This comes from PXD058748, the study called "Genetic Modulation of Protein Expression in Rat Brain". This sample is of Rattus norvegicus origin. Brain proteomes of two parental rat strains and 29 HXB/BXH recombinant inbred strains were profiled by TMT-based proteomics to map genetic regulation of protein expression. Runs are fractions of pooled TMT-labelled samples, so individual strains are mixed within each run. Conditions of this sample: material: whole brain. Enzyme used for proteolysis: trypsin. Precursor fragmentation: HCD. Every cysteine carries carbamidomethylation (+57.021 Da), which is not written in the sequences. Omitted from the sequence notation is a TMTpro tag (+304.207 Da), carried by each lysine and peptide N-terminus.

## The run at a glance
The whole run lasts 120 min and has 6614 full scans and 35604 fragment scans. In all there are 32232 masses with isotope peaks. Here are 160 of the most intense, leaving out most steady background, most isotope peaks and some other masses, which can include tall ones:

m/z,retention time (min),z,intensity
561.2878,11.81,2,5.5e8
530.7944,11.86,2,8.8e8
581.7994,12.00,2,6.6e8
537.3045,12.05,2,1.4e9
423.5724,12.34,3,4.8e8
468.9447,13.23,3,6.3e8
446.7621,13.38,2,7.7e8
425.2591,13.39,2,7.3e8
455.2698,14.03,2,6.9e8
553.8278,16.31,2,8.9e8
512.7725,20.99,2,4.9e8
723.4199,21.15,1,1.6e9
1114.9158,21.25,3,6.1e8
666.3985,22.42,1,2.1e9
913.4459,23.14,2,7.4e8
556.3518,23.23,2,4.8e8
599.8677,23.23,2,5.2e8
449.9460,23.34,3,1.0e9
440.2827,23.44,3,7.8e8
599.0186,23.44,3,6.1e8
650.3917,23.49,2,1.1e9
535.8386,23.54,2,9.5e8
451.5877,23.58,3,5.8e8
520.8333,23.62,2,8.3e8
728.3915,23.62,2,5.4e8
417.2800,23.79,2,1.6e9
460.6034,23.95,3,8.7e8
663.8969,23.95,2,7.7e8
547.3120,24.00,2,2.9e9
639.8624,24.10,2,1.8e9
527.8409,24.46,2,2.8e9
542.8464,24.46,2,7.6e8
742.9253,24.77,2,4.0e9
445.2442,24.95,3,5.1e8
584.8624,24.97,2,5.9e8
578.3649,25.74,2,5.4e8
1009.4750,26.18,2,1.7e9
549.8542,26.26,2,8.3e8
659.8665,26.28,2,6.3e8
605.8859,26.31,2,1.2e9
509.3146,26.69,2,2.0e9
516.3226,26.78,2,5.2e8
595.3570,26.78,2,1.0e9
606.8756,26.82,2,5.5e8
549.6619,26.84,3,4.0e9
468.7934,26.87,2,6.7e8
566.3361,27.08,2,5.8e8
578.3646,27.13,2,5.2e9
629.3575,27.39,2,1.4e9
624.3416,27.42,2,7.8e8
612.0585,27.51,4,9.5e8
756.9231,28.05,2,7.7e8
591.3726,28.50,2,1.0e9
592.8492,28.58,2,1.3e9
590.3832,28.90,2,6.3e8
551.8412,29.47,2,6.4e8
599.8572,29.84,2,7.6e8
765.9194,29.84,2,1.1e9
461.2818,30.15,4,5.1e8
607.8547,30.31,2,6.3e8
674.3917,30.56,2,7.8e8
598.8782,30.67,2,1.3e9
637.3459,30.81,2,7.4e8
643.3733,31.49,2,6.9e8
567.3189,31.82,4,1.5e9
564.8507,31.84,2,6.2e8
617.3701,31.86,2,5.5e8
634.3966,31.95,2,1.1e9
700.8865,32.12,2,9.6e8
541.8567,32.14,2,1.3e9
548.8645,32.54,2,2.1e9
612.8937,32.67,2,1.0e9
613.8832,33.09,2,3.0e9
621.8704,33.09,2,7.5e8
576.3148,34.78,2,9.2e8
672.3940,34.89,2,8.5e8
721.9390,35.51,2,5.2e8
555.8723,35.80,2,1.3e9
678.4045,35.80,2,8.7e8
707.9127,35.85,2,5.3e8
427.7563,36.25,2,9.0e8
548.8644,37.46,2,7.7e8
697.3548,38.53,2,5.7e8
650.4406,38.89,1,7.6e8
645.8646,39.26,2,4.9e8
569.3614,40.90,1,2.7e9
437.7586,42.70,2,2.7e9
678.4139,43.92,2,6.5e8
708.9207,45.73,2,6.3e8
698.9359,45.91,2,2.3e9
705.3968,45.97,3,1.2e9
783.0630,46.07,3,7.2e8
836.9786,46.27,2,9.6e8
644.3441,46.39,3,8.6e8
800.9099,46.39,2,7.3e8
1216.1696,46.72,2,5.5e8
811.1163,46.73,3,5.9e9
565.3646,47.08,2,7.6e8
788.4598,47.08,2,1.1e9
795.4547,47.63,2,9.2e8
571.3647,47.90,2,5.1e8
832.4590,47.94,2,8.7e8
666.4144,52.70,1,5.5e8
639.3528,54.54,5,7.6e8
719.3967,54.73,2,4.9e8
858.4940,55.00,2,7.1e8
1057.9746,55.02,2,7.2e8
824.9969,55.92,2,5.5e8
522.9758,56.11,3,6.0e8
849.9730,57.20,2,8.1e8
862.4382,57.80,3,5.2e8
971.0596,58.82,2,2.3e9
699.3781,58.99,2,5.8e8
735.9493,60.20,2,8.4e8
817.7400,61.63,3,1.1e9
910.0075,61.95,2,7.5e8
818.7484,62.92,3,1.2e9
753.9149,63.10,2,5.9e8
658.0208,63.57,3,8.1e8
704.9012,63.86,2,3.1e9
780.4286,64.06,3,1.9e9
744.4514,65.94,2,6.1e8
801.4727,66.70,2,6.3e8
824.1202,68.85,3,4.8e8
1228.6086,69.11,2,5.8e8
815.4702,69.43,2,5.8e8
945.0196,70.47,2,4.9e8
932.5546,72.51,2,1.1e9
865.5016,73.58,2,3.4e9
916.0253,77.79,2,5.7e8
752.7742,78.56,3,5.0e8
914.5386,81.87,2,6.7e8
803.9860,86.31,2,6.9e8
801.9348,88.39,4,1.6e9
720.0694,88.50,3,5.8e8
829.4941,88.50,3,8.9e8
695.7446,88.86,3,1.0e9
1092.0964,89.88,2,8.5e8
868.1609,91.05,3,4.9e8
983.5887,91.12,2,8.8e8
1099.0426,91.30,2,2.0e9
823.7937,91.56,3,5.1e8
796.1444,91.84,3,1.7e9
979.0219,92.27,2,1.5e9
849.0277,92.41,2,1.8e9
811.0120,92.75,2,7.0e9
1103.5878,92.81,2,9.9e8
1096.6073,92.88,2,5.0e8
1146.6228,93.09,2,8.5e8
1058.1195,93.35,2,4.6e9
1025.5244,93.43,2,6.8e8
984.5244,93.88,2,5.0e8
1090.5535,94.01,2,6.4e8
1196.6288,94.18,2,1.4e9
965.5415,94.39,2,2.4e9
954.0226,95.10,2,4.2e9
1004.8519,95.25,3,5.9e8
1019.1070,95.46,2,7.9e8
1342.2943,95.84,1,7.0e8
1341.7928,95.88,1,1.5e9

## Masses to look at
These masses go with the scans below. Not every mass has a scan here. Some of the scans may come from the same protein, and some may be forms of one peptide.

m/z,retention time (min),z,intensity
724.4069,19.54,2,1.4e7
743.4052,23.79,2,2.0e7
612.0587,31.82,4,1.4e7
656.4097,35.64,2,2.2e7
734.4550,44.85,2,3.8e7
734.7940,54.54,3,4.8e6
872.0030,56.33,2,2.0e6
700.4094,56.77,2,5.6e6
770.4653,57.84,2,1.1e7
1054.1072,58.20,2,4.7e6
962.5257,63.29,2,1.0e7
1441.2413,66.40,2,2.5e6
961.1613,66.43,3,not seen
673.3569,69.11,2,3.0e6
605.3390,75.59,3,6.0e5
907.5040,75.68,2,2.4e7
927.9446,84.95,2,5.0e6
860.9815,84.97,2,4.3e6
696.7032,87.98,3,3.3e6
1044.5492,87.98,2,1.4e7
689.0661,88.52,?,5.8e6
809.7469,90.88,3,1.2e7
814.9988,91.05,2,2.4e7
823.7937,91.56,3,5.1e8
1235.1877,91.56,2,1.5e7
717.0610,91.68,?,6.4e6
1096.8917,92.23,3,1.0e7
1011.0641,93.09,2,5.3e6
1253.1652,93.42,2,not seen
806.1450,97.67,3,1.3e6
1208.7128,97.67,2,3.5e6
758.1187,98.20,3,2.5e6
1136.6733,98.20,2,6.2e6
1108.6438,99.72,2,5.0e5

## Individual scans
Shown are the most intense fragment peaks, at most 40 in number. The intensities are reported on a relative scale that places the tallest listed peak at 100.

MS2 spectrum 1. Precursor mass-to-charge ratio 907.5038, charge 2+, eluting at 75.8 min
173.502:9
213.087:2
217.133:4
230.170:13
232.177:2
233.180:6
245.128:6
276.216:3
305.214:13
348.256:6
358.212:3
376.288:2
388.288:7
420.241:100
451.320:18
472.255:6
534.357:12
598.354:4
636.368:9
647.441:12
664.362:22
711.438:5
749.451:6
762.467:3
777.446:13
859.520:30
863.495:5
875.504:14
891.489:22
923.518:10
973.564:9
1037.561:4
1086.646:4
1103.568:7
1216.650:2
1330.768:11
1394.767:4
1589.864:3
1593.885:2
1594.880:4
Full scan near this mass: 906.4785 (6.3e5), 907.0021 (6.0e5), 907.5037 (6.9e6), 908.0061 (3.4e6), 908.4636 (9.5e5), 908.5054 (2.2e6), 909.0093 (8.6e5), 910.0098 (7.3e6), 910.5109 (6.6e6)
Proposed sequence: DPFLNPDLM[+15.9949]K
Certainty: almost certain
Source protein: G protein subunit gamma 13 (Gng13, G3V8Y0)
Ions assigned: 451.320 is y1, 598.354 is y2, 711.438 is y3, 923.518 is y5, 1037.561 is y6, 1394.767 is y9, 420.241 is b1, 664.362 is b3, 777.446 is b4, 891.489 is b5, 1103.568 is b7, 1216.650 is b8, 534.357 is y2-64, 647.441 is y3-64, 762.467 is y4-64, 859.520 is y5-64, 973.564 is y6-64, 1086.646 is y7-64, 1330.768 is y9-64, 636.368 is a3, 749.451 is a4, 863.495 is a5, 875.504 is parent-64(2+), 213.087 is PD internal, 217.133 is PF-28 internal, 245.128 is PF internal, 358.212 is PFL internal, 472.255 is PFLN internal, 305.214 is whole tag

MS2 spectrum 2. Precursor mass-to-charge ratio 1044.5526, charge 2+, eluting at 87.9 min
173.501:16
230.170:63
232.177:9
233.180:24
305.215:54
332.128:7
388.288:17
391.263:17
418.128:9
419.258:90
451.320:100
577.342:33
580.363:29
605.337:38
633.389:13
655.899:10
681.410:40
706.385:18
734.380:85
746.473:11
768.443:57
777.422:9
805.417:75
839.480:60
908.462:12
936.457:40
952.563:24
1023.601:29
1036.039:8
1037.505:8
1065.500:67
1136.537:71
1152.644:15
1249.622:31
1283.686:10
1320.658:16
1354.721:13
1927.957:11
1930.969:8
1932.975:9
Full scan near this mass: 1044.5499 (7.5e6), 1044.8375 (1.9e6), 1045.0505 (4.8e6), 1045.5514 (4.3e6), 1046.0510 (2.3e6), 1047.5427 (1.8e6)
Proposed sequence: NWEAMEALASTEK
Certainty: almost certain
Source protein: Kinectin 1 (Ktn1, A0A8I6A4W2)
Ions assigned: 451.320 is y1, 580.363 is y2, 681.410 is y3, 768.443 is y4, 839.480 is y5, 952.563 is y6, 1023.601 is y7, 1152.644 is y8, 1283.686 is y9, 1354.721 is y10, 419.258 is b1, 605.337 is b2, 734.380 is b3, 805.417 is b4, 936.457 is b5, 1065.500 is b6, 1136.537 is b7, 1249.622 is b8, 1320.658 is b9, 391.263 is a1, 577.342 is a2, 706.385 is a3, 777.422 is a4, 908.462 is a5, 1037.505 is a6, 1036.039 is parent-17(2+), 332.128 is EAM internal, 305.215 is whole tag

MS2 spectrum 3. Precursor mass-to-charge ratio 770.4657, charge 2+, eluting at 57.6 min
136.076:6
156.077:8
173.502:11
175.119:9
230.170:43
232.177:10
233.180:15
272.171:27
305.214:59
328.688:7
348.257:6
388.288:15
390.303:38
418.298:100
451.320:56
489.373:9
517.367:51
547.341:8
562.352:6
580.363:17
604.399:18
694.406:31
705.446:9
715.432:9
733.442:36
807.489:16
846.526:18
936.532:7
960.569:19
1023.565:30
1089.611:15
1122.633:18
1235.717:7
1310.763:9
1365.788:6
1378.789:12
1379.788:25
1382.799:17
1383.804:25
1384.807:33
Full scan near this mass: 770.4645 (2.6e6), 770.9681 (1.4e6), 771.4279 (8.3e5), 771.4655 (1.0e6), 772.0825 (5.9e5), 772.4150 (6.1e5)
Proposed sequence: LVSELNEK
Certainty: almost certain
Source protein: Kinectin 1 (Ktn1, A0A8I6A4W2)
Ions assigned: 451.320 is y1, 580.363 is y2, 694.406 is y3, 807.489 is y4, 936.532 is y5, 1023.565 is y6, 1122.633 is y7, 418.298 is b1, 517.367 is b2, 604.399 is b3, 733.442 is b4, 846.526 is b5, 960.569 is b6, 1089.611 is b7, 562.352 is y2-18, 715.432 is b4-18, 390.303 is a1, 489.373 is a2, 705.446 is a4, 305.214 is whole tag

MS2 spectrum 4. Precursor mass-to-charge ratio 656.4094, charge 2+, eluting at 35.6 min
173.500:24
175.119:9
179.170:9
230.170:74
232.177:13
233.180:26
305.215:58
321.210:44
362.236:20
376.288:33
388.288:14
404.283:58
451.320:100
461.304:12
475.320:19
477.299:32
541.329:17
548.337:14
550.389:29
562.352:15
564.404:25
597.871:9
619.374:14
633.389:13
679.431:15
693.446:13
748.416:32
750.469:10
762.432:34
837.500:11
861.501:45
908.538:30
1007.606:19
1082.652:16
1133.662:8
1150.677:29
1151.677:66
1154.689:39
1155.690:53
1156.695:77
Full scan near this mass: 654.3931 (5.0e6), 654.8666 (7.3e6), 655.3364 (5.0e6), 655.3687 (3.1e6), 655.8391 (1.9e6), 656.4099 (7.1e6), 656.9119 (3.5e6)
Proposed sequence: VASGELK
Certainty: almost certain
Source protein: Histone deacetylase (Hdac9, A0ABK0L7Q1)
Ions assigned: 451.320 is y1, 564.404 is y2, 693.446 is y3, 750.469 is y4, 837.500 is y5, 908.538 is y6, 404.283 is b1, 475.320 is b2, 562.352 is b3, 619.374 is b4, 748.416 is b5, 861.501 is b6, 376.288 is a1, 305.215 is whole tag

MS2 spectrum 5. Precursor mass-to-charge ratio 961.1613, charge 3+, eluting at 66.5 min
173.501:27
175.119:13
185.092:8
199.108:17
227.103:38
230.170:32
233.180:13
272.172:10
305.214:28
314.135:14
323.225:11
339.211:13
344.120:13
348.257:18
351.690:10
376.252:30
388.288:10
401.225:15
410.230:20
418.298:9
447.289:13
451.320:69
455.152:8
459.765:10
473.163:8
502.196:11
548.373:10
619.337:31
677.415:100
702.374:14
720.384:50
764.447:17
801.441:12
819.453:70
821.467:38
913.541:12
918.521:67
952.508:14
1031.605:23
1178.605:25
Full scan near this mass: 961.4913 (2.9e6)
Proposed sequence: AAGDTVVIENNDISPEMGSPEK
Certainty: almost certain
Source protein: Kinectin 1 (Ktn1, A0A8I6A4W2)
Ions assigned: 451.320 is y1, 677.415 is y3, 339.211 is y3(2+), 764.447 is y4, 821.467 is y5, 952.508 is y6, 1178.605 is y8, 376.252 is b1, 447.289 is b2, 619.337 is b4, 720.384 is b5, 819.453 is b6, 918.521 is b7, 1031.605 is b8, 702.374 is b5-18, 801.441 is b6-18, 348.257 is a1, 185.092 is SP internal, 199.108 is PE-28 internal, 227.103 is PE internal, 314.135 is SPE internal, 344.120 is NND internal, 473.163 is ENND internal, 502.196 is PEMGS internal, 305.214 is whole tag

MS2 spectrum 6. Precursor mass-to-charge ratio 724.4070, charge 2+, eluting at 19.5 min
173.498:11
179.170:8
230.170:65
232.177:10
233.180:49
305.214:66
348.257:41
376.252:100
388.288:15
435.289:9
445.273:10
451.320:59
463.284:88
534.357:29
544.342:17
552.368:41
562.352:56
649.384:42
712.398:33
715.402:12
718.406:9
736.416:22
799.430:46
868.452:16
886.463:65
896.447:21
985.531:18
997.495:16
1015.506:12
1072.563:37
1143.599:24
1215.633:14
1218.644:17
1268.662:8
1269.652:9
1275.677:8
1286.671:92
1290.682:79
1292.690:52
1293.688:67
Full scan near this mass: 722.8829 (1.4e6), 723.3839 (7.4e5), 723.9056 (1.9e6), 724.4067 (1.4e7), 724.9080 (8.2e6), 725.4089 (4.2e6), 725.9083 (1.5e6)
Proposed sequence: ASVSSCTK
Certainty: almost certain
Source protein: 2-oxoglutarate dehydrogenase-like, mitochondrial (Ogdhl, D3ZQD3)
Ions assigned: 451.320 is y1, 552.368 is y2, 712.398 is y3, 799.430 is y4, 886.463 is y5, 985.531 is y6, 1072.563 is y7, 376.252 is b1, 463.284 is b2, 562.352 is b3, 649.384 is b4, 736.416 is b5, 896.447 is b6, 997.495 is b7, 868.452 is y5-18, 445.273 is b2-18, 544.342 is b3-18, 718.406 is b5-18, 348.257 is a1, 435.289 is a2, 534.357 is a3, 715.402 is parent-18(2+), 305.214 is whole tag

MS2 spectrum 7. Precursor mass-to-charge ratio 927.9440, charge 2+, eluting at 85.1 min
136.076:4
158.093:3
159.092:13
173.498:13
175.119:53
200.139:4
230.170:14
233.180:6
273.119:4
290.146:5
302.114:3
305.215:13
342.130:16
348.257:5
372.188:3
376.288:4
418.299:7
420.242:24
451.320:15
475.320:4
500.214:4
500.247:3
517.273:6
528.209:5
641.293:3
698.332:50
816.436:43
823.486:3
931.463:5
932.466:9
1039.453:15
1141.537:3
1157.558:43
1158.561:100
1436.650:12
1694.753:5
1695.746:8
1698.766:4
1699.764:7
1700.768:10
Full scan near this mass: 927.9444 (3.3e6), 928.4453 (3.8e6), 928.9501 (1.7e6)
Proposed sequence: DYDPEDWLQVDR
Certainty: almost certain
Source protein: Cadherin-15 (Cdh15, Q75NI5)
Ions assigned: 175.119 is y1, 290.146 is y2, 517.273 is y4, 816.436 is y6, 931.463 is y7, 1157.558 is y9, 420.242 is b1, 698.332 is b3, 1039.453 is b6, 158.093 is y1-17, 273.119 is y2-17, 372.188 is y3-17, 500.247 is y4-17, 302.114 is DW internal, 342.130 is DPE internal, 528.209 is PEDW internal, 641.293 is PEDWL internal, 136.076 is imm. Y, 159.092 is imm. W, 305.215 is whole tag

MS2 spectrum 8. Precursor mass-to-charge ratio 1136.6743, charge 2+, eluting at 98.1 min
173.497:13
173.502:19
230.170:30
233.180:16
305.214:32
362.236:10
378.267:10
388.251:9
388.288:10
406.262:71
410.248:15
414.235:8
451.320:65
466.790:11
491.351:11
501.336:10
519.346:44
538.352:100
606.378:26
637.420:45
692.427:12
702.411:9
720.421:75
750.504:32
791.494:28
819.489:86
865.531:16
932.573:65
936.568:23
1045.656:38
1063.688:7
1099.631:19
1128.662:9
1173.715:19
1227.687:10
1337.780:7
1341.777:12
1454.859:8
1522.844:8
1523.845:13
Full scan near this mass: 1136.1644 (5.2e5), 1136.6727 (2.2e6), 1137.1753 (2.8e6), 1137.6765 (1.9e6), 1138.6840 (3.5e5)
Proposed sequence: TISNVLLQYADIVSK
Certainty: almost certain
Source protein: Protein unc-13 homolog A (Unc13a, Q62768)
Ions assigned: 451.320 is y1, 538.352 is y2, 637.420 is y3, 750.504 is y4, 865.531 is y5, 936.568 is y6, 1099.631 is y7, 1227.687 is y8, 406.262 is b1, 519.346 is b2, 606.378 is b3, 720.421 is b4, 819.489 is b5, 932.573 is b6, 1045.656 is b7, 1173.715 is b8, 1522.844 is b11, 501.336 is b2-18, 702.411 is b4-18, 378.267 is a1, 491.351 is a2, 692.427 is a4, 791.494 is a5, 414.235 is ISNV internal, 305.214 is whole tag, 1523.845 is b11 isotope

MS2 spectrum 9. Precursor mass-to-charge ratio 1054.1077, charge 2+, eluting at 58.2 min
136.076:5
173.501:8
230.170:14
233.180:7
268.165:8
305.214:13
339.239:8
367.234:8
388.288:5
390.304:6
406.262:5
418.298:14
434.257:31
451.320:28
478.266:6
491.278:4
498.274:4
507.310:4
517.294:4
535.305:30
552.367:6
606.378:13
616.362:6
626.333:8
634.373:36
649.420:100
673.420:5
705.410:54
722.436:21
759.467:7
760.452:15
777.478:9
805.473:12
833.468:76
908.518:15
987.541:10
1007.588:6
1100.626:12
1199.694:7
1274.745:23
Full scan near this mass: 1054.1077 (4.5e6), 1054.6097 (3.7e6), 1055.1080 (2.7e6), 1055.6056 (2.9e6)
Proposed sequence: ETVAQPGLVMQPTK
Certainty: almost certain
Source protein: Protein TANC1 (Tanc1, Q6F6B3)
Ions assigned: 451.320 is y1, 552.367 is y2, 649.420 is y3, 777.478 is y4, 908.518 is y5, 1007.588 is y6, 1274.745 is y9, 434.257 is b1, 535.305 is b2, 634.373 is b3, 705.410 is b4, 833.468 is b5, 987.541 is b7, 1100.626 is b8, 1199.694 is b9, 759.467 is y4-18, 760.452 is y4-17, 517.294 is b2-18, 616.362 is b3-18, 406.262 is a1, 507.310 is a2, 606.378 is a3, 805.473 is a5, 268.165 is PGL internal, 367.234 is PGLV internal, 498.274 is PGLVM internal, 626.333 is PGLVMQ internal, 305.214 is whole tag

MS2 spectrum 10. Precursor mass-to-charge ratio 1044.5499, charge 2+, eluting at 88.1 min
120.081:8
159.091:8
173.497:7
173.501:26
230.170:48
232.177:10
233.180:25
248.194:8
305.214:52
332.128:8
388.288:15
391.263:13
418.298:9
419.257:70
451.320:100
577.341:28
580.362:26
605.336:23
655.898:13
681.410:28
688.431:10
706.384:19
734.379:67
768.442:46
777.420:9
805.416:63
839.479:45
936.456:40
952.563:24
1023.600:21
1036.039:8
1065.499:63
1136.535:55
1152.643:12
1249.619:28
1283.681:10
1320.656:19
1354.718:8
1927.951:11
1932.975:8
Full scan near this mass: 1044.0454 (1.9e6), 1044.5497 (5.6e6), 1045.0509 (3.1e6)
The same precursor as scan 2 and at about the same time. Recurring here: scan 2's y3, y4, y5, y6, y7, y8, y9 and y10.
Proposed sequence: NWEAMEALASTEK
Certainty: almost certain
Source protein: Kinectin 1 (Ktn1, A0A8I6A4W2)
Ions assigned: 451.320 is y1, 580.362 is y2, 681.410 is y3, 768.442 is y4, 839.479 is y5, 952.563 is y6, 1023.600 is y7, 1152.643 is y8, 1283.681 is y9, 1354.718 is y10, 419.257 is b1, 605.336 is b2, 734.379 is b3, 805.416 is b4, 936.456 is b5, 1065.499 is b6, 1136.535 is b7, 1249.619 is b8, 1320.656 is b9, 391.263 is a1, 577.341 is a2, 706.384 is a3, 777.420 is a4, 1036.039 is parent-17(2+), 332.128 is EAM internal, 159.091 is imm. W, 305.214 is whole tag

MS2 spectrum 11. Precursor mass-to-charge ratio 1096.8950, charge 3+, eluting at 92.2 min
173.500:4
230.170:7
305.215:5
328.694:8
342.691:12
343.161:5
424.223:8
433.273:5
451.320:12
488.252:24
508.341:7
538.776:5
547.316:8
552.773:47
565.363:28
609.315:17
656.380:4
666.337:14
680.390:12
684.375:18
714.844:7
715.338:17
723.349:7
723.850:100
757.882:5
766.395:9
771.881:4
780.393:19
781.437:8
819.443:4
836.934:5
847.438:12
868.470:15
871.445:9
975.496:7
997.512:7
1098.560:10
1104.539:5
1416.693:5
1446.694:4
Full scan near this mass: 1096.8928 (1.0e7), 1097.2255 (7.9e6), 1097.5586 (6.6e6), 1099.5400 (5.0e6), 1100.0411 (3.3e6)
Proposed sequence: QNHYQELNDILSLGNFTESTDGGK
Certainty: almost certain
Source protein: Gamma-aminobutyric acid type B receptor subunit 2 (Gabbr2, O88871)
Ions assigned: 451.320 is y1, 508.341 is y2, 565.363 is y3, 680.390 is y4, 781.437 is y5, 868.470 is y6, 997.512 is y7, 1098.560 is y8, 1416.693 is y11, 433.273 is b1, 547.316 is b2, 684.375 is b3, 342.691 is b3(2+), 847.438 is b4, 424.223 is b4(2+), 975.496 is b5, 488.252 is b5(2+), 1104.539 is b6, 552.773 is b6(2+), 609.315 is b7(2+), 666.337 is b8(2+), 1446.694 is b9, 723.850 is b9(2+), 780.393 is b10(2+), 836.934 is b11(2+), 714.844 is b9-18(2+), 715.338 is b9-17(2+), 771.881 is b10-17(2+), 871.445 is b12-18(2+), 656.380 is a3, 819.443 is a4, 343.161 is LND internal, 305.215 is whole tag

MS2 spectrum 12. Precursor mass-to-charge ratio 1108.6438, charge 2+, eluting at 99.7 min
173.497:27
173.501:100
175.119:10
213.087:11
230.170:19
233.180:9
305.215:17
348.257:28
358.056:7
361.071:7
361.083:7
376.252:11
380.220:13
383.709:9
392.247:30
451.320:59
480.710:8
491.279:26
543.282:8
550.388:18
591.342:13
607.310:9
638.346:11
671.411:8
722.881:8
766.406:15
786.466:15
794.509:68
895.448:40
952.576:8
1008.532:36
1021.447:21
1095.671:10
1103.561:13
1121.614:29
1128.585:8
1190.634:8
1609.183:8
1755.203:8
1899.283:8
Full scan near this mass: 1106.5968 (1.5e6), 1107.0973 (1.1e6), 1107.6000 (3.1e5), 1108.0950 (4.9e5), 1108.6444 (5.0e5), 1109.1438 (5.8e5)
Proposed sequence: ADFQEIISTLPFVK
Certainty: almost certain
Source protein: Protein TANC1 (Tanc1, Q6F6B3)
Ions assigned: 451.320 is y1, 550.388 is y2, 794.509 is y4, 1095.671 is y7, 376.252 is b1, 491.279 is b2, 638.346 is b3, 766.406 is b4, 895.448 is b5, 1008.532 is b6, 1121.614 is b7, 1190.634 is b8-18, 348.257 is a1, 305.215 is whole tag

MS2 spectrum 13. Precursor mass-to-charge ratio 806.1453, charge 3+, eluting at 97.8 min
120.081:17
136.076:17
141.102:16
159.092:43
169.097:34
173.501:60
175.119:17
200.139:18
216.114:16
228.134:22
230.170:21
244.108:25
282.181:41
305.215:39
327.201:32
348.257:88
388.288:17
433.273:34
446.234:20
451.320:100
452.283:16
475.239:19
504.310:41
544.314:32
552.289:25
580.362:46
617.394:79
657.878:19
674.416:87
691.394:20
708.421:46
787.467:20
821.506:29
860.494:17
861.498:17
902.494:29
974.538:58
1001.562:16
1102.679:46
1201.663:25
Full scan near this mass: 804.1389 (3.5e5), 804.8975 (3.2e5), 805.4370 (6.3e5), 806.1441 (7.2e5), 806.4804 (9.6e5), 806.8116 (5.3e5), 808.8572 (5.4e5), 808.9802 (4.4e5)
Proposed sequence: QAIGWNINIPALLQEK
Certainty: almost certain
Source protein: WD repeat-containing protein 37 (Wdr37, A0ABK0LE87)
Ions assigned: 451.320 is y1, 580.362 is y2, 708.421 is y3, 821.506 is y4, 1102.679 is y7, 433.273 is b1, 504.310 is b2, 617.394 is b3, 674.416 is b4, 860.494 is b5, 974.538 is b6, 1201.663 is b8, 691.394 is y3-17, 141.102 is PA-28 internal, 169.097 is PA internal, 200.139 is NI-28 internal, 216.114 is GW-28 internal, 228.134 is NI internal, 244.108 is GW internal, 282.181 is IPA internal, 159.092 is imm. W, 305.215 is whole tag, 861.498 is b5 isotope

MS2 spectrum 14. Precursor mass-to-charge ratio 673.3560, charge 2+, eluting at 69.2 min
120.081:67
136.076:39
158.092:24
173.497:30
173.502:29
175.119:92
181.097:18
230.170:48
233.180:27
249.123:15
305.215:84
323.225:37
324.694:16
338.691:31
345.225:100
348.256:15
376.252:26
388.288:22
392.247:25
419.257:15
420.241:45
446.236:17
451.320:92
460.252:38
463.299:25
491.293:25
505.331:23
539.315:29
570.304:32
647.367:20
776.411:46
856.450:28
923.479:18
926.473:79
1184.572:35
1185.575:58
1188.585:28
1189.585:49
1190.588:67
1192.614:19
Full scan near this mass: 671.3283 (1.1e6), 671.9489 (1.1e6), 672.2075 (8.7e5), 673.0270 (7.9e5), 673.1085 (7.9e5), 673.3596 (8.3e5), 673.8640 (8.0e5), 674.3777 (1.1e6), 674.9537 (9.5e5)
Proposed sequence: DINEFFTR
Certainty: almost certain
Source protein: Sulfhydryl oxidase 1 (Qsox1, Q6IUU3)
Ions assigned: 175.119 is y1, 570.304 is y4, 926.473 is y7, 420.241 is b1, 647.367 is b3, 776.411 is b4, 923.479 is b5, 158.092 is y1-17, 392.247 is a1, 505.331 is a2, 120.081 is imm. F, 305.215 is whole tag

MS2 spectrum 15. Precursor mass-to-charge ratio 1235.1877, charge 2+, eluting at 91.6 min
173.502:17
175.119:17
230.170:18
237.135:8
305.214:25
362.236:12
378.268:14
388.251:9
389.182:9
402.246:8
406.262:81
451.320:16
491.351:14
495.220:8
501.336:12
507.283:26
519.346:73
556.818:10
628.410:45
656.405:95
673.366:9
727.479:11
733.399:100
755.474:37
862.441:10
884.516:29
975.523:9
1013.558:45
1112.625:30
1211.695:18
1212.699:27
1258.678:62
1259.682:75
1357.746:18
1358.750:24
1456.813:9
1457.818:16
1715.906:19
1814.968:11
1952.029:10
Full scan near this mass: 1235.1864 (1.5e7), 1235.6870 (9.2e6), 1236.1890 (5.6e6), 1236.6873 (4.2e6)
Proposed sequence: TLHVEEVVPSVIEPSFGLGR
Certainty: almost certain
Source protein: Glycine--tRNA ligase (Gars1, Q5I0G4)
Ions assigned: 175.119 is y1, 402.246 is y4, 733.399 is y7, 862.441 is y8, 975.523 is y9, 1258.678 is y12, 1357.746 is y13, 1456.813 is y14, 406.262 is b1, 519.346 is b2, 656.405 is b3, 755.474 is b4, 884.516 is b5, 1013.558 is b6, 1112.625 is b7, 1211.695 is b8, 501.336 is b2-18, 378.268 is a1, 491.351 is a2, 628.410 is a3, 727.479 is a4, 237.135 is HV internal, 389.182 is PSFG internal, 495.220 is HVEE internal, 305.214 is whole tag, 1212.699 is b8 isotope, 1259.682 is y12 isotope, 1358.750 is y13 isotope

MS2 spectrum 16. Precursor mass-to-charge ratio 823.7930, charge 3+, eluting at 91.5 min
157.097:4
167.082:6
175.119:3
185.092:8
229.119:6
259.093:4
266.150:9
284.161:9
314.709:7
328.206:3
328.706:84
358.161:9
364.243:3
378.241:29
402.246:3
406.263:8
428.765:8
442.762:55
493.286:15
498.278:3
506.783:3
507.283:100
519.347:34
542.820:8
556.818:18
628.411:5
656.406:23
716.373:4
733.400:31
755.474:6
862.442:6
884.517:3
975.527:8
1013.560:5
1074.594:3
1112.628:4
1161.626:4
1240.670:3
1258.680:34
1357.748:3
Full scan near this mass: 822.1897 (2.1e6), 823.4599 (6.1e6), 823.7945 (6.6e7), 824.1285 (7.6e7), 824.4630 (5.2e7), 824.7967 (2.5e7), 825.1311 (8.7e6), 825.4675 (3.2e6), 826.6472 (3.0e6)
The same neutral mass as scan 15, at another charge and at about the same time. Shared peaks include scan 15's b7, y1, y4, y7, y8, y9, y12 and y13.
Proposed sequence: TLHVEEVVPSVIEPSFGLGR
Certainty: almost certain
Source protein: Glycine--tRNA ligase (Gars1, Q5I0G4)
Ions assigned: 175.119 is y1, 402.246 is y4, 733.400 is y7, 862.442 is y8, 975.527 is y9, 1074.594 is y10, 1161.626 is y11, 1258.680 is y12, 1357.748 is y13, 406.263 is b1, 519.347 is b2, 656.406 is b3, 328.706 is b3(2+), 755.474 is b4, 378.241 is b4(2+), 884.517 is b5, 442.762 is b5(2+), 1013.560 is b6, 507.283 is b6(2+), 1112.628 is b7, 556.818 is b7(2+), 716.373 is y7-17, 1240.670 is y12-18, 498.278 is b6-18(2+), 628.411 is a3, 157.097 is PS-28 internal, 167.082 is PS-18 internal, 185.092 is PS internal, 229.119 is VE internal, 259.093 is EE internal, 266.150 is VPS-18 internal, 284.161 is VPS internal, 358.161 is VEE internal

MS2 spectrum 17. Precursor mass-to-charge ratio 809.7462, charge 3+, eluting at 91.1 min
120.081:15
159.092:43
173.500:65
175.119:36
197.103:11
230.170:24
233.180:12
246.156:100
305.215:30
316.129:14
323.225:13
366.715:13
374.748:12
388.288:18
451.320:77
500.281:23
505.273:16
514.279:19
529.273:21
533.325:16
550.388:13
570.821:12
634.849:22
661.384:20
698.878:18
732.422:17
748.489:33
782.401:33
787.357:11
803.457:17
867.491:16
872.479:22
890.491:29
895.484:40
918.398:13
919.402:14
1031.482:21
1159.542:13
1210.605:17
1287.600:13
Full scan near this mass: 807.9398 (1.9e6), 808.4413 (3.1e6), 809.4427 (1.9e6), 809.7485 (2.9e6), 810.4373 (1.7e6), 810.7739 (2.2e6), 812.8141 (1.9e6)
Proposed sequence: LDQAASHLQQLMEEAPDAR
Certainty: almost certain
Source protein: Valine--tRNA ligase, mitochondrial (Vars2, Q6MG21)
Ions assigned: 175.119 is y1, 246.156 is y2, 529.273 is y5, 787.357 is y7, 918.398 is y8, 1031.482 is y9, 1159.542 is y10, 1287.600 is y11, 533.325 is b2, 661.384 is b3, 732.422 is b4, 803.457 is b5, 890.491 is b6, 514.279 is b7(2+), 570.821 is b8(2+), 634.849 is b9(2+), 698.878 is b10(2+), 872.479 is b6-18, 505.273 is b7-18(2+), 305.215 is whole tag, 919.402 is y8 isotope
Apparently also in the isolation window: GFSEGLWEIENNPTVK (3+), giving 451.320 is y1, 550.388 is y2, 748.489 is y4, 782.401 is b5, 895.484 is b6, 1210.605 is b8

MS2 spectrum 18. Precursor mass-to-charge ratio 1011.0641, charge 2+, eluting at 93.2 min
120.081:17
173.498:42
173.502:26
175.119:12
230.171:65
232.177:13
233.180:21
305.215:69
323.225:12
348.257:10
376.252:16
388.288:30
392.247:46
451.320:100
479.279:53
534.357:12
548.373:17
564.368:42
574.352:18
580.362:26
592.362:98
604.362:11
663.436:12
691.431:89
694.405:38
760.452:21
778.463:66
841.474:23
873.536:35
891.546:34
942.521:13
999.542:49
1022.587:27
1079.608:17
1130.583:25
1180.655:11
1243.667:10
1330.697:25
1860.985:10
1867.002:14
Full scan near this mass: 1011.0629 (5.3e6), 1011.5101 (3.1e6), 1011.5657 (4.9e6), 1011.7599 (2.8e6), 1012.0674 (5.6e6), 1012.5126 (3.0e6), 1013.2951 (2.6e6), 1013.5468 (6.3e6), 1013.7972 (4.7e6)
Proposed sequence: SSLVSLMGTFNEK
Certainty: almost certain
Source protein: Cytochrome P450, family 46, subfamily a, polypeptide 1 (Cyp46a1, A0ABK0LFA2)
Ions assigned: 451.320 is y1, 580.362 is y2, 694.405 is y3, 841.474 is y4, 942.521 is y5, 999.542 is y6, 1130.583 is y7, 1243.667 is y8, 1330.697 is y9, 392.247 is b1, 479.279 is b2, 592.362 is b3, 691.431 is b4, 778.463 is b5, 891.546 is b6, 1022.587 is b7, 1079.608 is b8, 1180.655 is b9, 574.352 is b3-18, 760.452 is b5-18, 873.536 is b6-18, 564.368 is a3, 663.436 is a4, 120.081 is imm. F, 305.215 is whole tag

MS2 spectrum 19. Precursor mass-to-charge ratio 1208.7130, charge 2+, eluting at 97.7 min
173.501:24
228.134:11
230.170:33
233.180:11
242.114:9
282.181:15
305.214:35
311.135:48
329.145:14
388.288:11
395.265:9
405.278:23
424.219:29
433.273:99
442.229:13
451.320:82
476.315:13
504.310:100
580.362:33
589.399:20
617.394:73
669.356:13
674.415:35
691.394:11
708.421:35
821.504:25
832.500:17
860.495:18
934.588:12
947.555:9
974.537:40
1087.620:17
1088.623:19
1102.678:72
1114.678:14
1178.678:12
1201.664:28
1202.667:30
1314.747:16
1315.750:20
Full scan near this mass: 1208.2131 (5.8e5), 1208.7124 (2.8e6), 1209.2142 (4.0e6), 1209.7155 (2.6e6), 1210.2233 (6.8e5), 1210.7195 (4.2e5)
The same neutral mass as scan 13, in a different charge state and at about the same time. The peaks in common include scan 13's b5, b6, b8, y1, y2, y3, y4 and y7.
Proposed sequence: QAIGWNINIPALLQEK
Certainty: almost certain
Source protein: WD repeat-containing protein 37 (Wdr37, A0ABK0LE87)
Ions assigned: 451.320 is y1, 580.362 is y2, 708.421 is y3, 821.504 is y4, 934.588 is y5, 1102.678 is y7, 433.273 is b1, 504.310 is b2, 617.394 is b3, 674.415 is b4, 860.495 is b5, 974.537 is b6, 1087.620 is b7, 1201.664 is b8, 1314.747 is b9, 691.394 is y3-17, 405.278 is a1, 476.315 is a2, 589.399 is a3, 832.500 is a5, 228.134 is NI internal, 282.181 is IPA internal, 395.265 is IPAL internal, 305.214 is whole tag, 1088.623 is b7 isotope, 1202.667 is b8 isotope, 1315.750 is b9 isotope

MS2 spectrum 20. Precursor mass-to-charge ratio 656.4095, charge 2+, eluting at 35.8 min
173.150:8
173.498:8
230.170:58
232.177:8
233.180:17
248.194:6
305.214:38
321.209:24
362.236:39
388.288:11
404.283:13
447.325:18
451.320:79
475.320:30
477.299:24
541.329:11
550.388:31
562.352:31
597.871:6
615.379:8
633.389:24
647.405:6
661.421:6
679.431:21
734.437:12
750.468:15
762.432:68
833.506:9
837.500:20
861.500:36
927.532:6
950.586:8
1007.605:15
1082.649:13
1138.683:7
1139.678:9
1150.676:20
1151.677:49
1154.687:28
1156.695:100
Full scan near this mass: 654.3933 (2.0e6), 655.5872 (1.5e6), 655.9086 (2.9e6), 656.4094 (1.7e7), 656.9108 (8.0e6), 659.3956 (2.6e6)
Proposed sequence: VSAEAVK
Certainty: about even
Runners-up: VASGELK, less likely; GAVTEVK, less likely
The evidence is split between these peptides.
Ions assigned under the best match: 451.320 is y1, 550.388 is y2, 750.468 is y4, 404.283 is b1, 562.352 is b3, 762.432 is b5, 861.500 is b6, 734.437 is a5, 833.506 is a6, 647.405 is parent-18(2+), 305.214 is whole tag

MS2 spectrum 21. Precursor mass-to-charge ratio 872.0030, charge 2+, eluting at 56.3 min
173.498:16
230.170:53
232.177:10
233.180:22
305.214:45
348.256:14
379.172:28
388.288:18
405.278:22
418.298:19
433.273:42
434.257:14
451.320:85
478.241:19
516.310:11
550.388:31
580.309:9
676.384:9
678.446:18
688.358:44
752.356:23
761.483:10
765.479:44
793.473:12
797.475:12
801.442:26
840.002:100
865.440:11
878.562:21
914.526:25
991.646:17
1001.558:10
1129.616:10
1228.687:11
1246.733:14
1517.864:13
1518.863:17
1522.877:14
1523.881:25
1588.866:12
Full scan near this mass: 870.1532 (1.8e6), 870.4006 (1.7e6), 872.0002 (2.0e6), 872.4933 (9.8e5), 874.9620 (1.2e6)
Proposed sequence: QM[+15.9949]GDILSQVK
Certainty: almost certain
Source protein: Protein unc-13 homolog A (Unc13a, Q62768)
Ions assigned: 451.320 is y1, 550.388 is y2, 678.446 is y3, 765.479 is y4, 878.562 is y5, 991.646 is y6, 433.273 is b1, 580.309 is b2, 752.356 is b4, 865.440 is b5, 1246.733 is y9-64, 516.310 is b2-64, 688.358 is b4-64, 801.442 is b5-64, 914.526 is b6-64, 1001.558 is b7-64, 1129.616 is b8-64, 1228.687 is b9-64, 405.278 is a1, 840.002 is parent-64(2+), 305.214 is whole tag

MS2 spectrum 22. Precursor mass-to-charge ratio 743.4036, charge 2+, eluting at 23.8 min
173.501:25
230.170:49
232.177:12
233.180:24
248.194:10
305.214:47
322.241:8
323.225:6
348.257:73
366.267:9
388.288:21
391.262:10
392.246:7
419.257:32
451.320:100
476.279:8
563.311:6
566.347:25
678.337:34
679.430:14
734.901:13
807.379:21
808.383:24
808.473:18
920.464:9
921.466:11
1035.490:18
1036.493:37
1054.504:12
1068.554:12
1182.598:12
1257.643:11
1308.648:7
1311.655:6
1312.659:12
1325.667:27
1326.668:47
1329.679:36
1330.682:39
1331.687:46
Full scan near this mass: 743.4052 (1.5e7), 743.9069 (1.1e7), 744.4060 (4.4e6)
Proposed sequence: NGSDELDK
Certainty: almost certain
Source protein: Kinectin 1 (Ktn1, A0A8I6A4W2)
Ions assigned: 451.320 is y1, 566.347 is y2, 679.430 is y3, 808.473 is y4, 419.257 is b1, 476.279 is b2, 563.311 is b3, 678.337 is b4, 807.379 is b5, 920.464 is b6, 1035.490 is b7, 391.262 is a1, 305.214 is whole tag

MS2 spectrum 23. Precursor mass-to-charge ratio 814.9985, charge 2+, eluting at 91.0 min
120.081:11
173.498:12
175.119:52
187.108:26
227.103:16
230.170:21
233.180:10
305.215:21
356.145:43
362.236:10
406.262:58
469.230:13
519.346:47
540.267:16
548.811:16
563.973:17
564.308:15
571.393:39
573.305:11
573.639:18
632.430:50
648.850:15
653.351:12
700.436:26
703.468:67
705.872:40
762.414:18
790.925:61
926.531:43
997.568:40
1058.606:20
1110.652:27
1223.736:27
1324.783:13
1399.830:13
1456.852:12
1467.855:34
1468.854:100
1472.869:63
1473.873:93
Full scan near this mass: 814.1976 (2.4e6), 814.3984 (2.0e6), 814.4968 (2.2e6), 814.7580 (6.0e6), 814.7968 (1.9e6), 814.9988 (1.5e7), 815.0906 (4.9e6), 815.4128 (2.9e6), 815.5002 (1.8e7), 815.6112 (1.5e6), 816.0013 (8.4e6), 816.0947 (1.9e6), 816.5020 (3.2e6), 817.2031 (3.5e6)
Proposed sequence: TLIAPEELALVR
Certainty: almost certain
Source protein: Small ribosomal subunit protein mS29 (Dap3, A0A0G2K264)
Ions assigned: 175.119 is y1, 571.393 is y5, 700.436 is y6, 926.531 is y8, 997.568 is y9, 1110.652 is y10, 1223.736 is y11, 406.262 is b1, 519.346 is b2, 632.430 is b3, 703.468 is b4, 1058.606 is b7, 356.145 is PEE internal, 469.230 is PEEL internal, 540.267 is PEELA internal, 653.351 is PEELAL internal, 305.215 is whole tag

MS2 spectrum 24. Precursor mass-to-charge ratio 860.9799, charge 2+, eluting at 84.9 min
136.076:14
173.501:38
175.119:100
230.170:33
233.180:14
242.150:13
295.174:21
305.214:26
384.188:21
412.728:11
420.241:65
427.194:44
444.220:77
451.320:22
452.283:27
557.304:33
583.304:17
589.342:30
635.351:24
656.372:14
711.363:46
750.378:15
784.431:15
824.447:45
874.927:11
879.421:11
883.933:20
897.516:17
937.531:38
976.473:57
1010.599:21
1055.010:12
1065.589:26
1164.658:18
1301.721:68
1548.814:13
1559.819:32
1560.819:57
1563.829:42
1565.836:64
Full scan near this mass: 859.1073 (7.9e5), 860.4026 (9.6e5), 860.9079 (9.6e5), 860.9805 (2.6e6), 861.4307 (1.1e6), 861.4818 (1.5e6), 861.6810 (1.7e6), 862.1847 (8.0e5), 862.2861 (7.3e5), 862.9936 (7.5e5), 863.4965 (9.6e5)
Proposed sequence: DYQLLQVLPGDR
Certainty: almost certain
Source protein: Ral guanine nucleotide dissociation stimulator like 3 (Ralgdsl3, A0ABK0LCF5)
Ions assigned: 175.119 is y1, 444.220 is y4, 557.304 is y5, 656.372 is y6, 784.431 is y7, 897.516 is y8, 1010.599 is y9, 1301.721 is y11, 420.241 is b1, 583.304 is b2, 711.363 is b3, 824.447 is b4, 937.531 is b5, 1065.589 is b6, 1164.658 is b7, 427.194 is y4-17, 242.150 is QL internal, 136.076 is imm. Y, 305.214 is whole tag

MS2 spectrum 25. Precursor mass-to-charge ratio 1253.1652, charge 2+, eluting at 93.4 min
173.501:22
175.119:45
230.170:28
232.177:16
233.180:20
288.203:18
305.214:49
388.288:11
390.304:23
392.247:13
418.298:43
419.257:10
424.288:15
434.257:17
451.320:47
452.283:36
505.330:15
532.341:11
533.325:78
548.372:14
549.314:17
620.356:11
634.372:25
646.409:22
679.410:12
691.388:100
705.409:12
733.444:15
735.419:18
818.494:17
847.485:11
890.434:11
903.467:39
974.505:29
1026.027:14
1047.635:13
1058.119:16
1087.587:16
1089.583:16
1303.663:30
Proposed sequence: LDLSNNQISELAPDAFQGLR
Certainty: almost certain
Source protein: Slit homolog 2 protein (Slit2, Q9WVC1)
Ions assigned: 175.119 is y1, 288.203 is y2, 620.356 is y5, 691.388 is y6, 903.467 is y8, 974.505 is y9, 1087.587 is y10, 1303.663 is y12, 418.298 is b1, 533.325 is b2, 646.409 is b3, 733.444 is b4, 847.485 is b5, 1089.583 is b7, 390.304 is a1, 505.330 is a2, 305.214 is whole tag

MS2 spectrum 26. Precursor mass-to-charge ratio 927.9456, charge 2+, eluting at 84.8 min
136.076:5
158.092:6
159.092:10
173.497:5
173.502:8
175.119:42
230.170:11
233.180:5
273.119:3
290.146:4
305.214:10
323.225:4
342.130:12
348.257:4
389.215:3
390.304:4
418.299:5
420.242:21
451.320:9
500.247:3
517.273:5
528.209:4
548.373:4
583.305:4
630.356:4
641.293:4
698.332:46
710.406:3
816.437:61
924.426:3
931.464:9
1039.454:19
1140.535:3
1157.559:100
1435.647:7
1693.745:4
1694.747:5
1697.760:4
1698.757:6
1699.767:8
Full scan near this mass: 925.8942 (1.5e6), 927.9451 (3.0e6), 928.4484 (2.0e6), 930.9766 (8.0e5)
The same precursor as scan 7 and at about the same time. Recurring here: scan 7's b3, b6, y1, y2, y4, y6, y7 and y9.
Proposed sequence: DYDPEDWLQVDR
Certainty: almost certain
Source protein: Cadherin-15 (Cdh15, Q75NI5)
Ions assigned: 175.119 is y1, 290.146 is y2, 389.215 is y3, 517.273 is y4, 630.356 is y5, 816.437 is y6, 931.464 is y7, 1157.559 is y9, 1435.647 is y11, 420.242 is b1, 583.305 is b2, 698.332 is b3, 924.426 is b5, 1039.454 is b6, 158.092 is y1-17, 273.119 is y2-17, 500.247 is y4-17, 1140.535 is y9-17, 342.130 is DPE internal, 528.209 is PEDW internal, 641.293 is PEDWL internal, 136.076 is imm. Y, 159.092 is imm. W, 305.214 is whole tag

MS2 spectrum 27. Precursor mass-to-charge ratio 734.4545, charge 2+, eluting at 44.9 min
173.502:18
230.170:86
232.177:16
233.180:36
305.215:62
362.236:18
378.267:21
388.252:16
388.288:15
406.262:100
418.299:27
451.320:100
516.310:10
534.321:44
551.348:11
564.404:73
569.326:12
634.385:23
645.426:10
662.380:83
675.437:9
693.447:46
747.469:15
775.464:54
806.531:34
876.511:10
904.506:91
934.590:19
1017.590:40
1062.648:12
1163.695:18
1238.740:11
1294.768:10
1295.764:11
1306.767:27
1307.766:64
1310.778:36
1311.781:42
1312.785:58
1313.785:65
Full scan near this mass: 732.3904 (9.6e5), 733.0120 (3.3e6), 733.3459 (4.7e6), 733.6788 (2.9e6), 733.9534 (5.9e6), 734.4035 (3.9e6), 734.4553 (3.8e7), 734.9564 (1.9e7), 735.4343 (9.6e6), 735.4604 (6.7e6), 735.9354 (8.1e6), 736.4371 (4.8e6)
Proposed sequence: TQQLELK
Certainty: about even
Runners-up: TQQLEIK, about even
I/L variants: identical fragment masses.
Source protein: MAP7 domain-containing protein 2 (Map7d2, D4A4L4) (or a close relative)
Ions assigned under the best match: 451.320 is y1, 564.404 is y2, 693.447 is y3, 806.531 is y4, 934.590 is y5, 1062.648 is y6, 406.262 is b1, 534.321 is b2, 662.380 is b3, 775.464 is b4, 904.506 is b5, 1017.590 is b6, 675.437 is y3-18, 516.310 is b2-18, 378.267 is a1, 634.385 is a3, 747.469 is a4, 876.511 is a5, 305.215 is whole tag

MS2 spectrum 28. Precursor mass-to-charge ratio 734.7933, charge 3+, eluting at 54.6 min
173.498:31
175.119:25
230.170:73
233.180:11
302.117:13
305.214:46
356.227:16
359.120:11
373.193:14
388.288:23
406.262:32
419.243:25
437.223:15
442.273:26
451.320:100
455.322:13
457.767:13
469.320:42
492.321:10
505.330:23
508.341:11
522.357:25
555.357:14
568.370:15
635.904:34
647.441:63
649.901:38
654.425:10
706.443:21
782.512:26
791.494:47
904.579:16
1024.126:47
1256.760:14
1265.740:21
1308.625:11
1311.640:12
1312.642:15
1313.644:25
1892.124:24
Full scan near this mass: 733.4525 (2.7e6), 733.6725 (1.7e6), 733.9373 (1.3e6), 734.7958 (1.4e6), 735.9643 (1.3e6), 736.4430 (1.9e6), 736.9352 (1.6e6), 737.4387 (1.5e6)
Proposed sequence: TVKPTYIGSPVK
Certainty: almost certain
Source protein: MAP7 domain-containing protein 2 (Map7d2, D4A4L4)
Ions assigned: 451.320 is y1, 647.441 is y3, 791.494 is y5, 904.579 is y6, 1265.740 is y9, 406.262 is b1, 505.330 is b2, 469.320 is b3(2+), 568.370 is b5(2+), 649.901 is b6(2+), 706.443 is b7(2+), 305.214 is whole tag

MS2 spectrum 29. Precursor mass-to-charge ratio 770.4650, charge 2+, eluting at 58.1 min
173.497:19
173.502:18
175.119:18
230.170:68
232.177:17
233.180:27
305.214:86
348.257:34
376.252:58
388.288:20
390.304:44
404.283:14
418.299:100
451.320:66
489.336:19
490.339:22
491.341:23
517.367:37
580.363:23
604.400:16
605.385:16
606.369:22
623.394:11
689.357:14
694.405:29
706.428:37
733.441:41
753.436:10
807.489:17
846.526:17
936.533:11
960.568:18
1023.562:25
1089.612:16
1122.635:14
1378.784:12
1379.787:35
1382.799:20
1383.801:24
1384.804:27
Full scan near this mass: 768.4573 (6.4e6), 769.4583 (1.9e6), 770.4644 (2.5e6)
The same precursor as scan 3 and at about the same time. Recurring here: that scan's b7, y1, y2, y3, y4, y5, y6 and y7.
Proposed sequence: LVSELNEK
Certainty: almost certain
Source protein: Kinectin 1 (Ktn1, A0A8I6A4W2)
Ions assigned: 451.320 is y1, 580.363 is y2, 694.405 is y3, 807.489 is y4, 936.533 is y5, 1023.562 is y6, 1122.635 is y7, 418.299 is b1, 517.367 is b2, 604.400 is b3, 733.441 is b4, 846.526 is b5, 960.568 is b6, 1089.612 is b7, 390.304 is a1, 305.214 is whole tag

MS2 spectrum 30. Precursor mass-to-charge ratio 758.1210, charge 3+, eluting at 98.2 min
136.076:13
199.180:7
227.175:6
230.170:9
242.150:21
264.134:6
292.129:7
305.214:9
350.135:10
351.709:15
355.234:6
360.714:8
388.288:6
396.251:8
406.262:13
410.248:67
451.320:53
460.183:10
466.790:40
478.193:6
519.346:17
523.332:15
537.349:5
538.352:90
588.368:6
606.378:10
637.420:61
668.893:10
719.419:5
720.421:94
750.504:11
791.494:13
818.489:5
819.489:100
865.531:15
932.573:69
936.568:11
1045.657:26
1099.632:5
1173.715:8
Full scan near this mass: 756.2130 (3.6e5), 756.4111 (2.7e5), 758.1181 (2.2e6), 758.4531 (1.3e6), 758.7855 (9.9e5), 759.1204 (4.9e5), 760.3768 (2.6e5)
Same neutral mass as scan 8, at another charge and at about the same time. The peaks in common include scan 8's b8, y1, y2, y3, y4, y5, y6 and y7.
Proposed sequence: TISNVLLQYADIVSK
Certainty: almost certain
Source protein: Protein unc-13 homolog A (Unc13a, Q62768)
Ions assigned: 451.320 is y1, 538.352 is y2, 637.420 is y3, 750.504 is y4, 865.531 is y5, 936.568 is y6, 1099.632 is y7, 406.262 is b1, 519.346 is b2, 606.378 is b3, 720.421 is b4, 819.489 is b5, 932.573 is b6, 1045.657 is b7, 1173.715 is b8, 588.368 is b3-18, 791.494 is a5, 199.180 is LL-28 internal, 227.175 is LL internal, 242.150 is LQ internal, 264.134 is QY-28 internal, 292.129 is QY internal, 350.135 is YAD internal, 355.234 is LLQ internal, 478.193 is QYAD internal, 136.076 is imm. Y, 305.214 is whole tag

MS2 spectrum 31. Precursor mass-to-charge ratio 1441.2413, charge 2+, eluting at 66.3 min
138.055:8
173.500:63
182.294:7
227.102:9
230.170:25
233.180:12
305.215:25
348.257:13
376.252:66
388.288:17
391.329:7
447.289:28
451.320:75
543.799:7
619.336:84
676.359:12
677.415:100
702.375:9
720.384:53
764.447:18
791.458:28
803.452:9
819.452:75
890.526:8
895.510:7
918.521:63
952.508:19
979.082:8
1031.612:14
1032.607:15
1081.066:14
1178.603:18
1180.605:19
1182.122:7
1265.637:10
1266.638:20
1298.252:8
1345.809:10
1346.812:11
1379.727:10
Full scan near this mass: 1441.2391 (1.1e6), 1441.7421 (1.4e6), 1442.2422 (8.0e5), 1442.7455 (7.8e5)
The same neutral mass as scan 5, in a different charge state and at about the same time. Shared peaks include scan 5's b6, b7, b8, y1, y3, y4, y6 and y8.
Proposed sequence: AAGDTVVIENNDISPEMGSPEK
Certainty: almost certain
Source protein: Kinectin 1 (Ktn1, A0A8I6A4W2)
Ions assigned: 451.320 is y1, 677.415 is y3, 764.447 is y4, 952.508 is y6, 1178.603 is y8, 1265.637 is y9, 376.252 is b1, 447.289 is b2, 619.336 is b4, 720.384 is b5, 819.452 is b6, 918.521 is b7, 1031.612 is b8, 803.452 is y5-18, 702.375 is b5-18, 348.257 is a1, 791.458 is a6, 890.526 is a7, 227.102 is PE internal, 305.215 is whole tag, 1032.607 is b8 isotope

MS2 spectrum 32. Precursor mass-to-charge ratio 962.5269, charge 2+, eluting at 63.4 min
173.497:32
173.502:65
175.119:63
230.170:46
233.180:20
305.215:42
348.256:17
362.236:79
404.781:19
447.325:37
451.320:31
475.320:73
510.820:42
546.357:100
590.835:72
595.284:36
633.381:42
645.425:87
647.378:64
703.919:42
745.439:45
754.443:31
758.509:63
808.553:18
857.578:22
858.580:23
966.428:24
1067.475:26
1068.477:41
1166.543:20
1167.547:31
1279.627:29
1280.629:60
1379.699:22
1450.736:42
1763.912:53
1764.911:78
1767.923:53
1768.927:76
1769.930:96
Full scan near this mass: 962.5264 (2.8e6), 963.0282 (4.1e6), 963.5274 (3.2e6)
Proposed sequence: GIAVIVTGQGEQYER
Certainty: almost certain
Source protein: Spastin (Spast, B2RYN7)
Ions assigned: 175.119 is y1, 595.284 is y4, 966.428 is y8, 1067.475 is y9, 1166.543 is y10, 1279.627 is y11, 362.236 is b1, 475.320 is b2, 546.357 is b3, 645.425 is b4, 758.509 is b5, 857.578 is b6, 447.325 is a2, 305.215 is whole tag, 858.580 is b6 isotope

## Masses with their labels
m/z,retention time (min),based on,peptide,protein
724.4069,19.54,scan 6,ASVSSCTK,Ogdhl
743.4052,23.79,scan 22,NGSDELDK,Ktn1
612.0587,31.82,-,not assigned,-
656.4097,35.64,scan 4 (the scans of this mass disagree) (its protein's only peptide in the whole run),VASGELK,Hdac9 (rests on one peptide)
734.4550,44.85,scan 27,TQQLELK (I or L uncertain),Map7d2 (or a close relative)
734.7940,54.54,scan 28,TVKPTYIGSPVK,Map7d2
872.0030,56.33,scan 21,QM[+15.9949]GDILSQVK,Unc13a
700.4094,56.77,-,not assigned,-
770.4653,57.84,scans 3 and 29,LVSELNEK,Ktn1
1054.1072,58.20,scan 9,ETVAQPGLVMQPTK,Tanc1
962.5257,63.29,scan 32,GIAVIVTGQGEQYER,Spast
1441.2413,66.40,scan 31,AAGDTVVIENNDISPEMGSPEK,Ktn1
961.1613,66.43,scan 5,AAGDTVVIENNDISPEMGSPEK,Ktn1
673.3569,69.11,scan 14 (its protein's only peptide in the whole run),DINEFFTR,Qsox1 (rests on one peptide)
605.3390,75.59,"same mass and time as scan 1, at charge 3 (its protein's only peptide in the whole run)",DPFLNPDLM[+15.9949]K,Gng13 (rests on one peptide)
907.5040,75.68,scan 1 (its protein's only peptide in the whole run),DPFLNPDLM[+15.9949]K,Gng13 (rests on one peptide)
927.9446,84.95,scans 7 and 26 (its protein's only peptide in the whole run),DYDPEDWLQVDR,Cdh15 (rests on one peptide)
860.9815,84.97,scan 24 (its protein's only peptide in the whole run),DYQLLQVLPGDR,Ralgdsl3 (rests on one peptide)
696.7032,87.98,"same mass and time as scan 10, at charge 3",NWEAMEALASTEK,Ktn1
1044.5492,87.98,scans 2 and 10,NWEAMEALASTEK,Ktn1
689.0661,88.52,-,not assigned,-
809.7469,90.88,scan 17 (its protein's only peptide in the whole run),LDQAASHLQQLMEEAPDAR,Vars2 (rests on one peptide)
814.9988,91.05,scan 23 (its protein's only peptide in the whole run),TLIAPEELALVR,Dap3 (rests on one peptide)
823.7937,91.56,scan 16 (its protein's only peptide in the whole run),TLHVEEVVPSVIEPSFGLGR,Gars1 (rests on one peptide)
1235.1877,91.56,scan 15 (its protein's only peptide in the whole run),TLHVEEVVPSVIEPSFGLGR,Gars1 (rests on one peptide)
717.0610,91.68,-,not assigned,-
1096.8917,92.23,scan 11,QNHYQELNDILSLGNFTESTDGGK,Gabbr2
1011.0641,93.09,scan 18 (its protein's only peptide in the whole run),SSLVSLMGTFNEK,Cyp46a1 (rests on one peptide)
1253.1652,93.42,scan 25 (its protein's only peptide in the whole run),LDLSNNQISELAPDAFQGLR,Slit2 (rests on one peptide)
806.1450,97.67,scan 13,QAIGWNINIPALLQEK,Wdr37
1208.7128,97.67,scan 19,QAIGWNINIPALLQEK,Wdr37
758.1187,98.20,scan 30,TISNVLLQYADIVSK,Unc13a
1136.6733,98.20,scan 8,TISNVLLQYADIVSK,Unc13a
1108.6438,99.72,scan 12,ADFQEIISTLPFVK,Tanc1

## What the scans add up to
- Scans 2, 3, 5, 10, 22, 29 and 31: 4 peptides of Kinectin 1 (Ktn1, A0A8I6A4W2). These scans cover residues 172-179, 460-467, 1010-1022 and 1275-1296 of its 1325 residues.
- Scans 8, 21 and 30: 2 peptides of Protein unc-13 homolog A (Unc13a, Q62768). These scans cover residues 1237-1251 and 1331-1340 of its 1735 residues.
- Scans 9 and 12: 2 peptides of Protein TANC1 (Tanc1, Q6F6B3). These scans cover residues 621-634 and 1506-1519 of its 1849 residues.
- Scans 27 and 28: 2 peptides of MAP7 domain-containing protein 2 (Map7d2, D4A4L4). These scans cover residues 142-148 and 333-344 of its 763 residues. 1 of the peptides could also come from a close relative.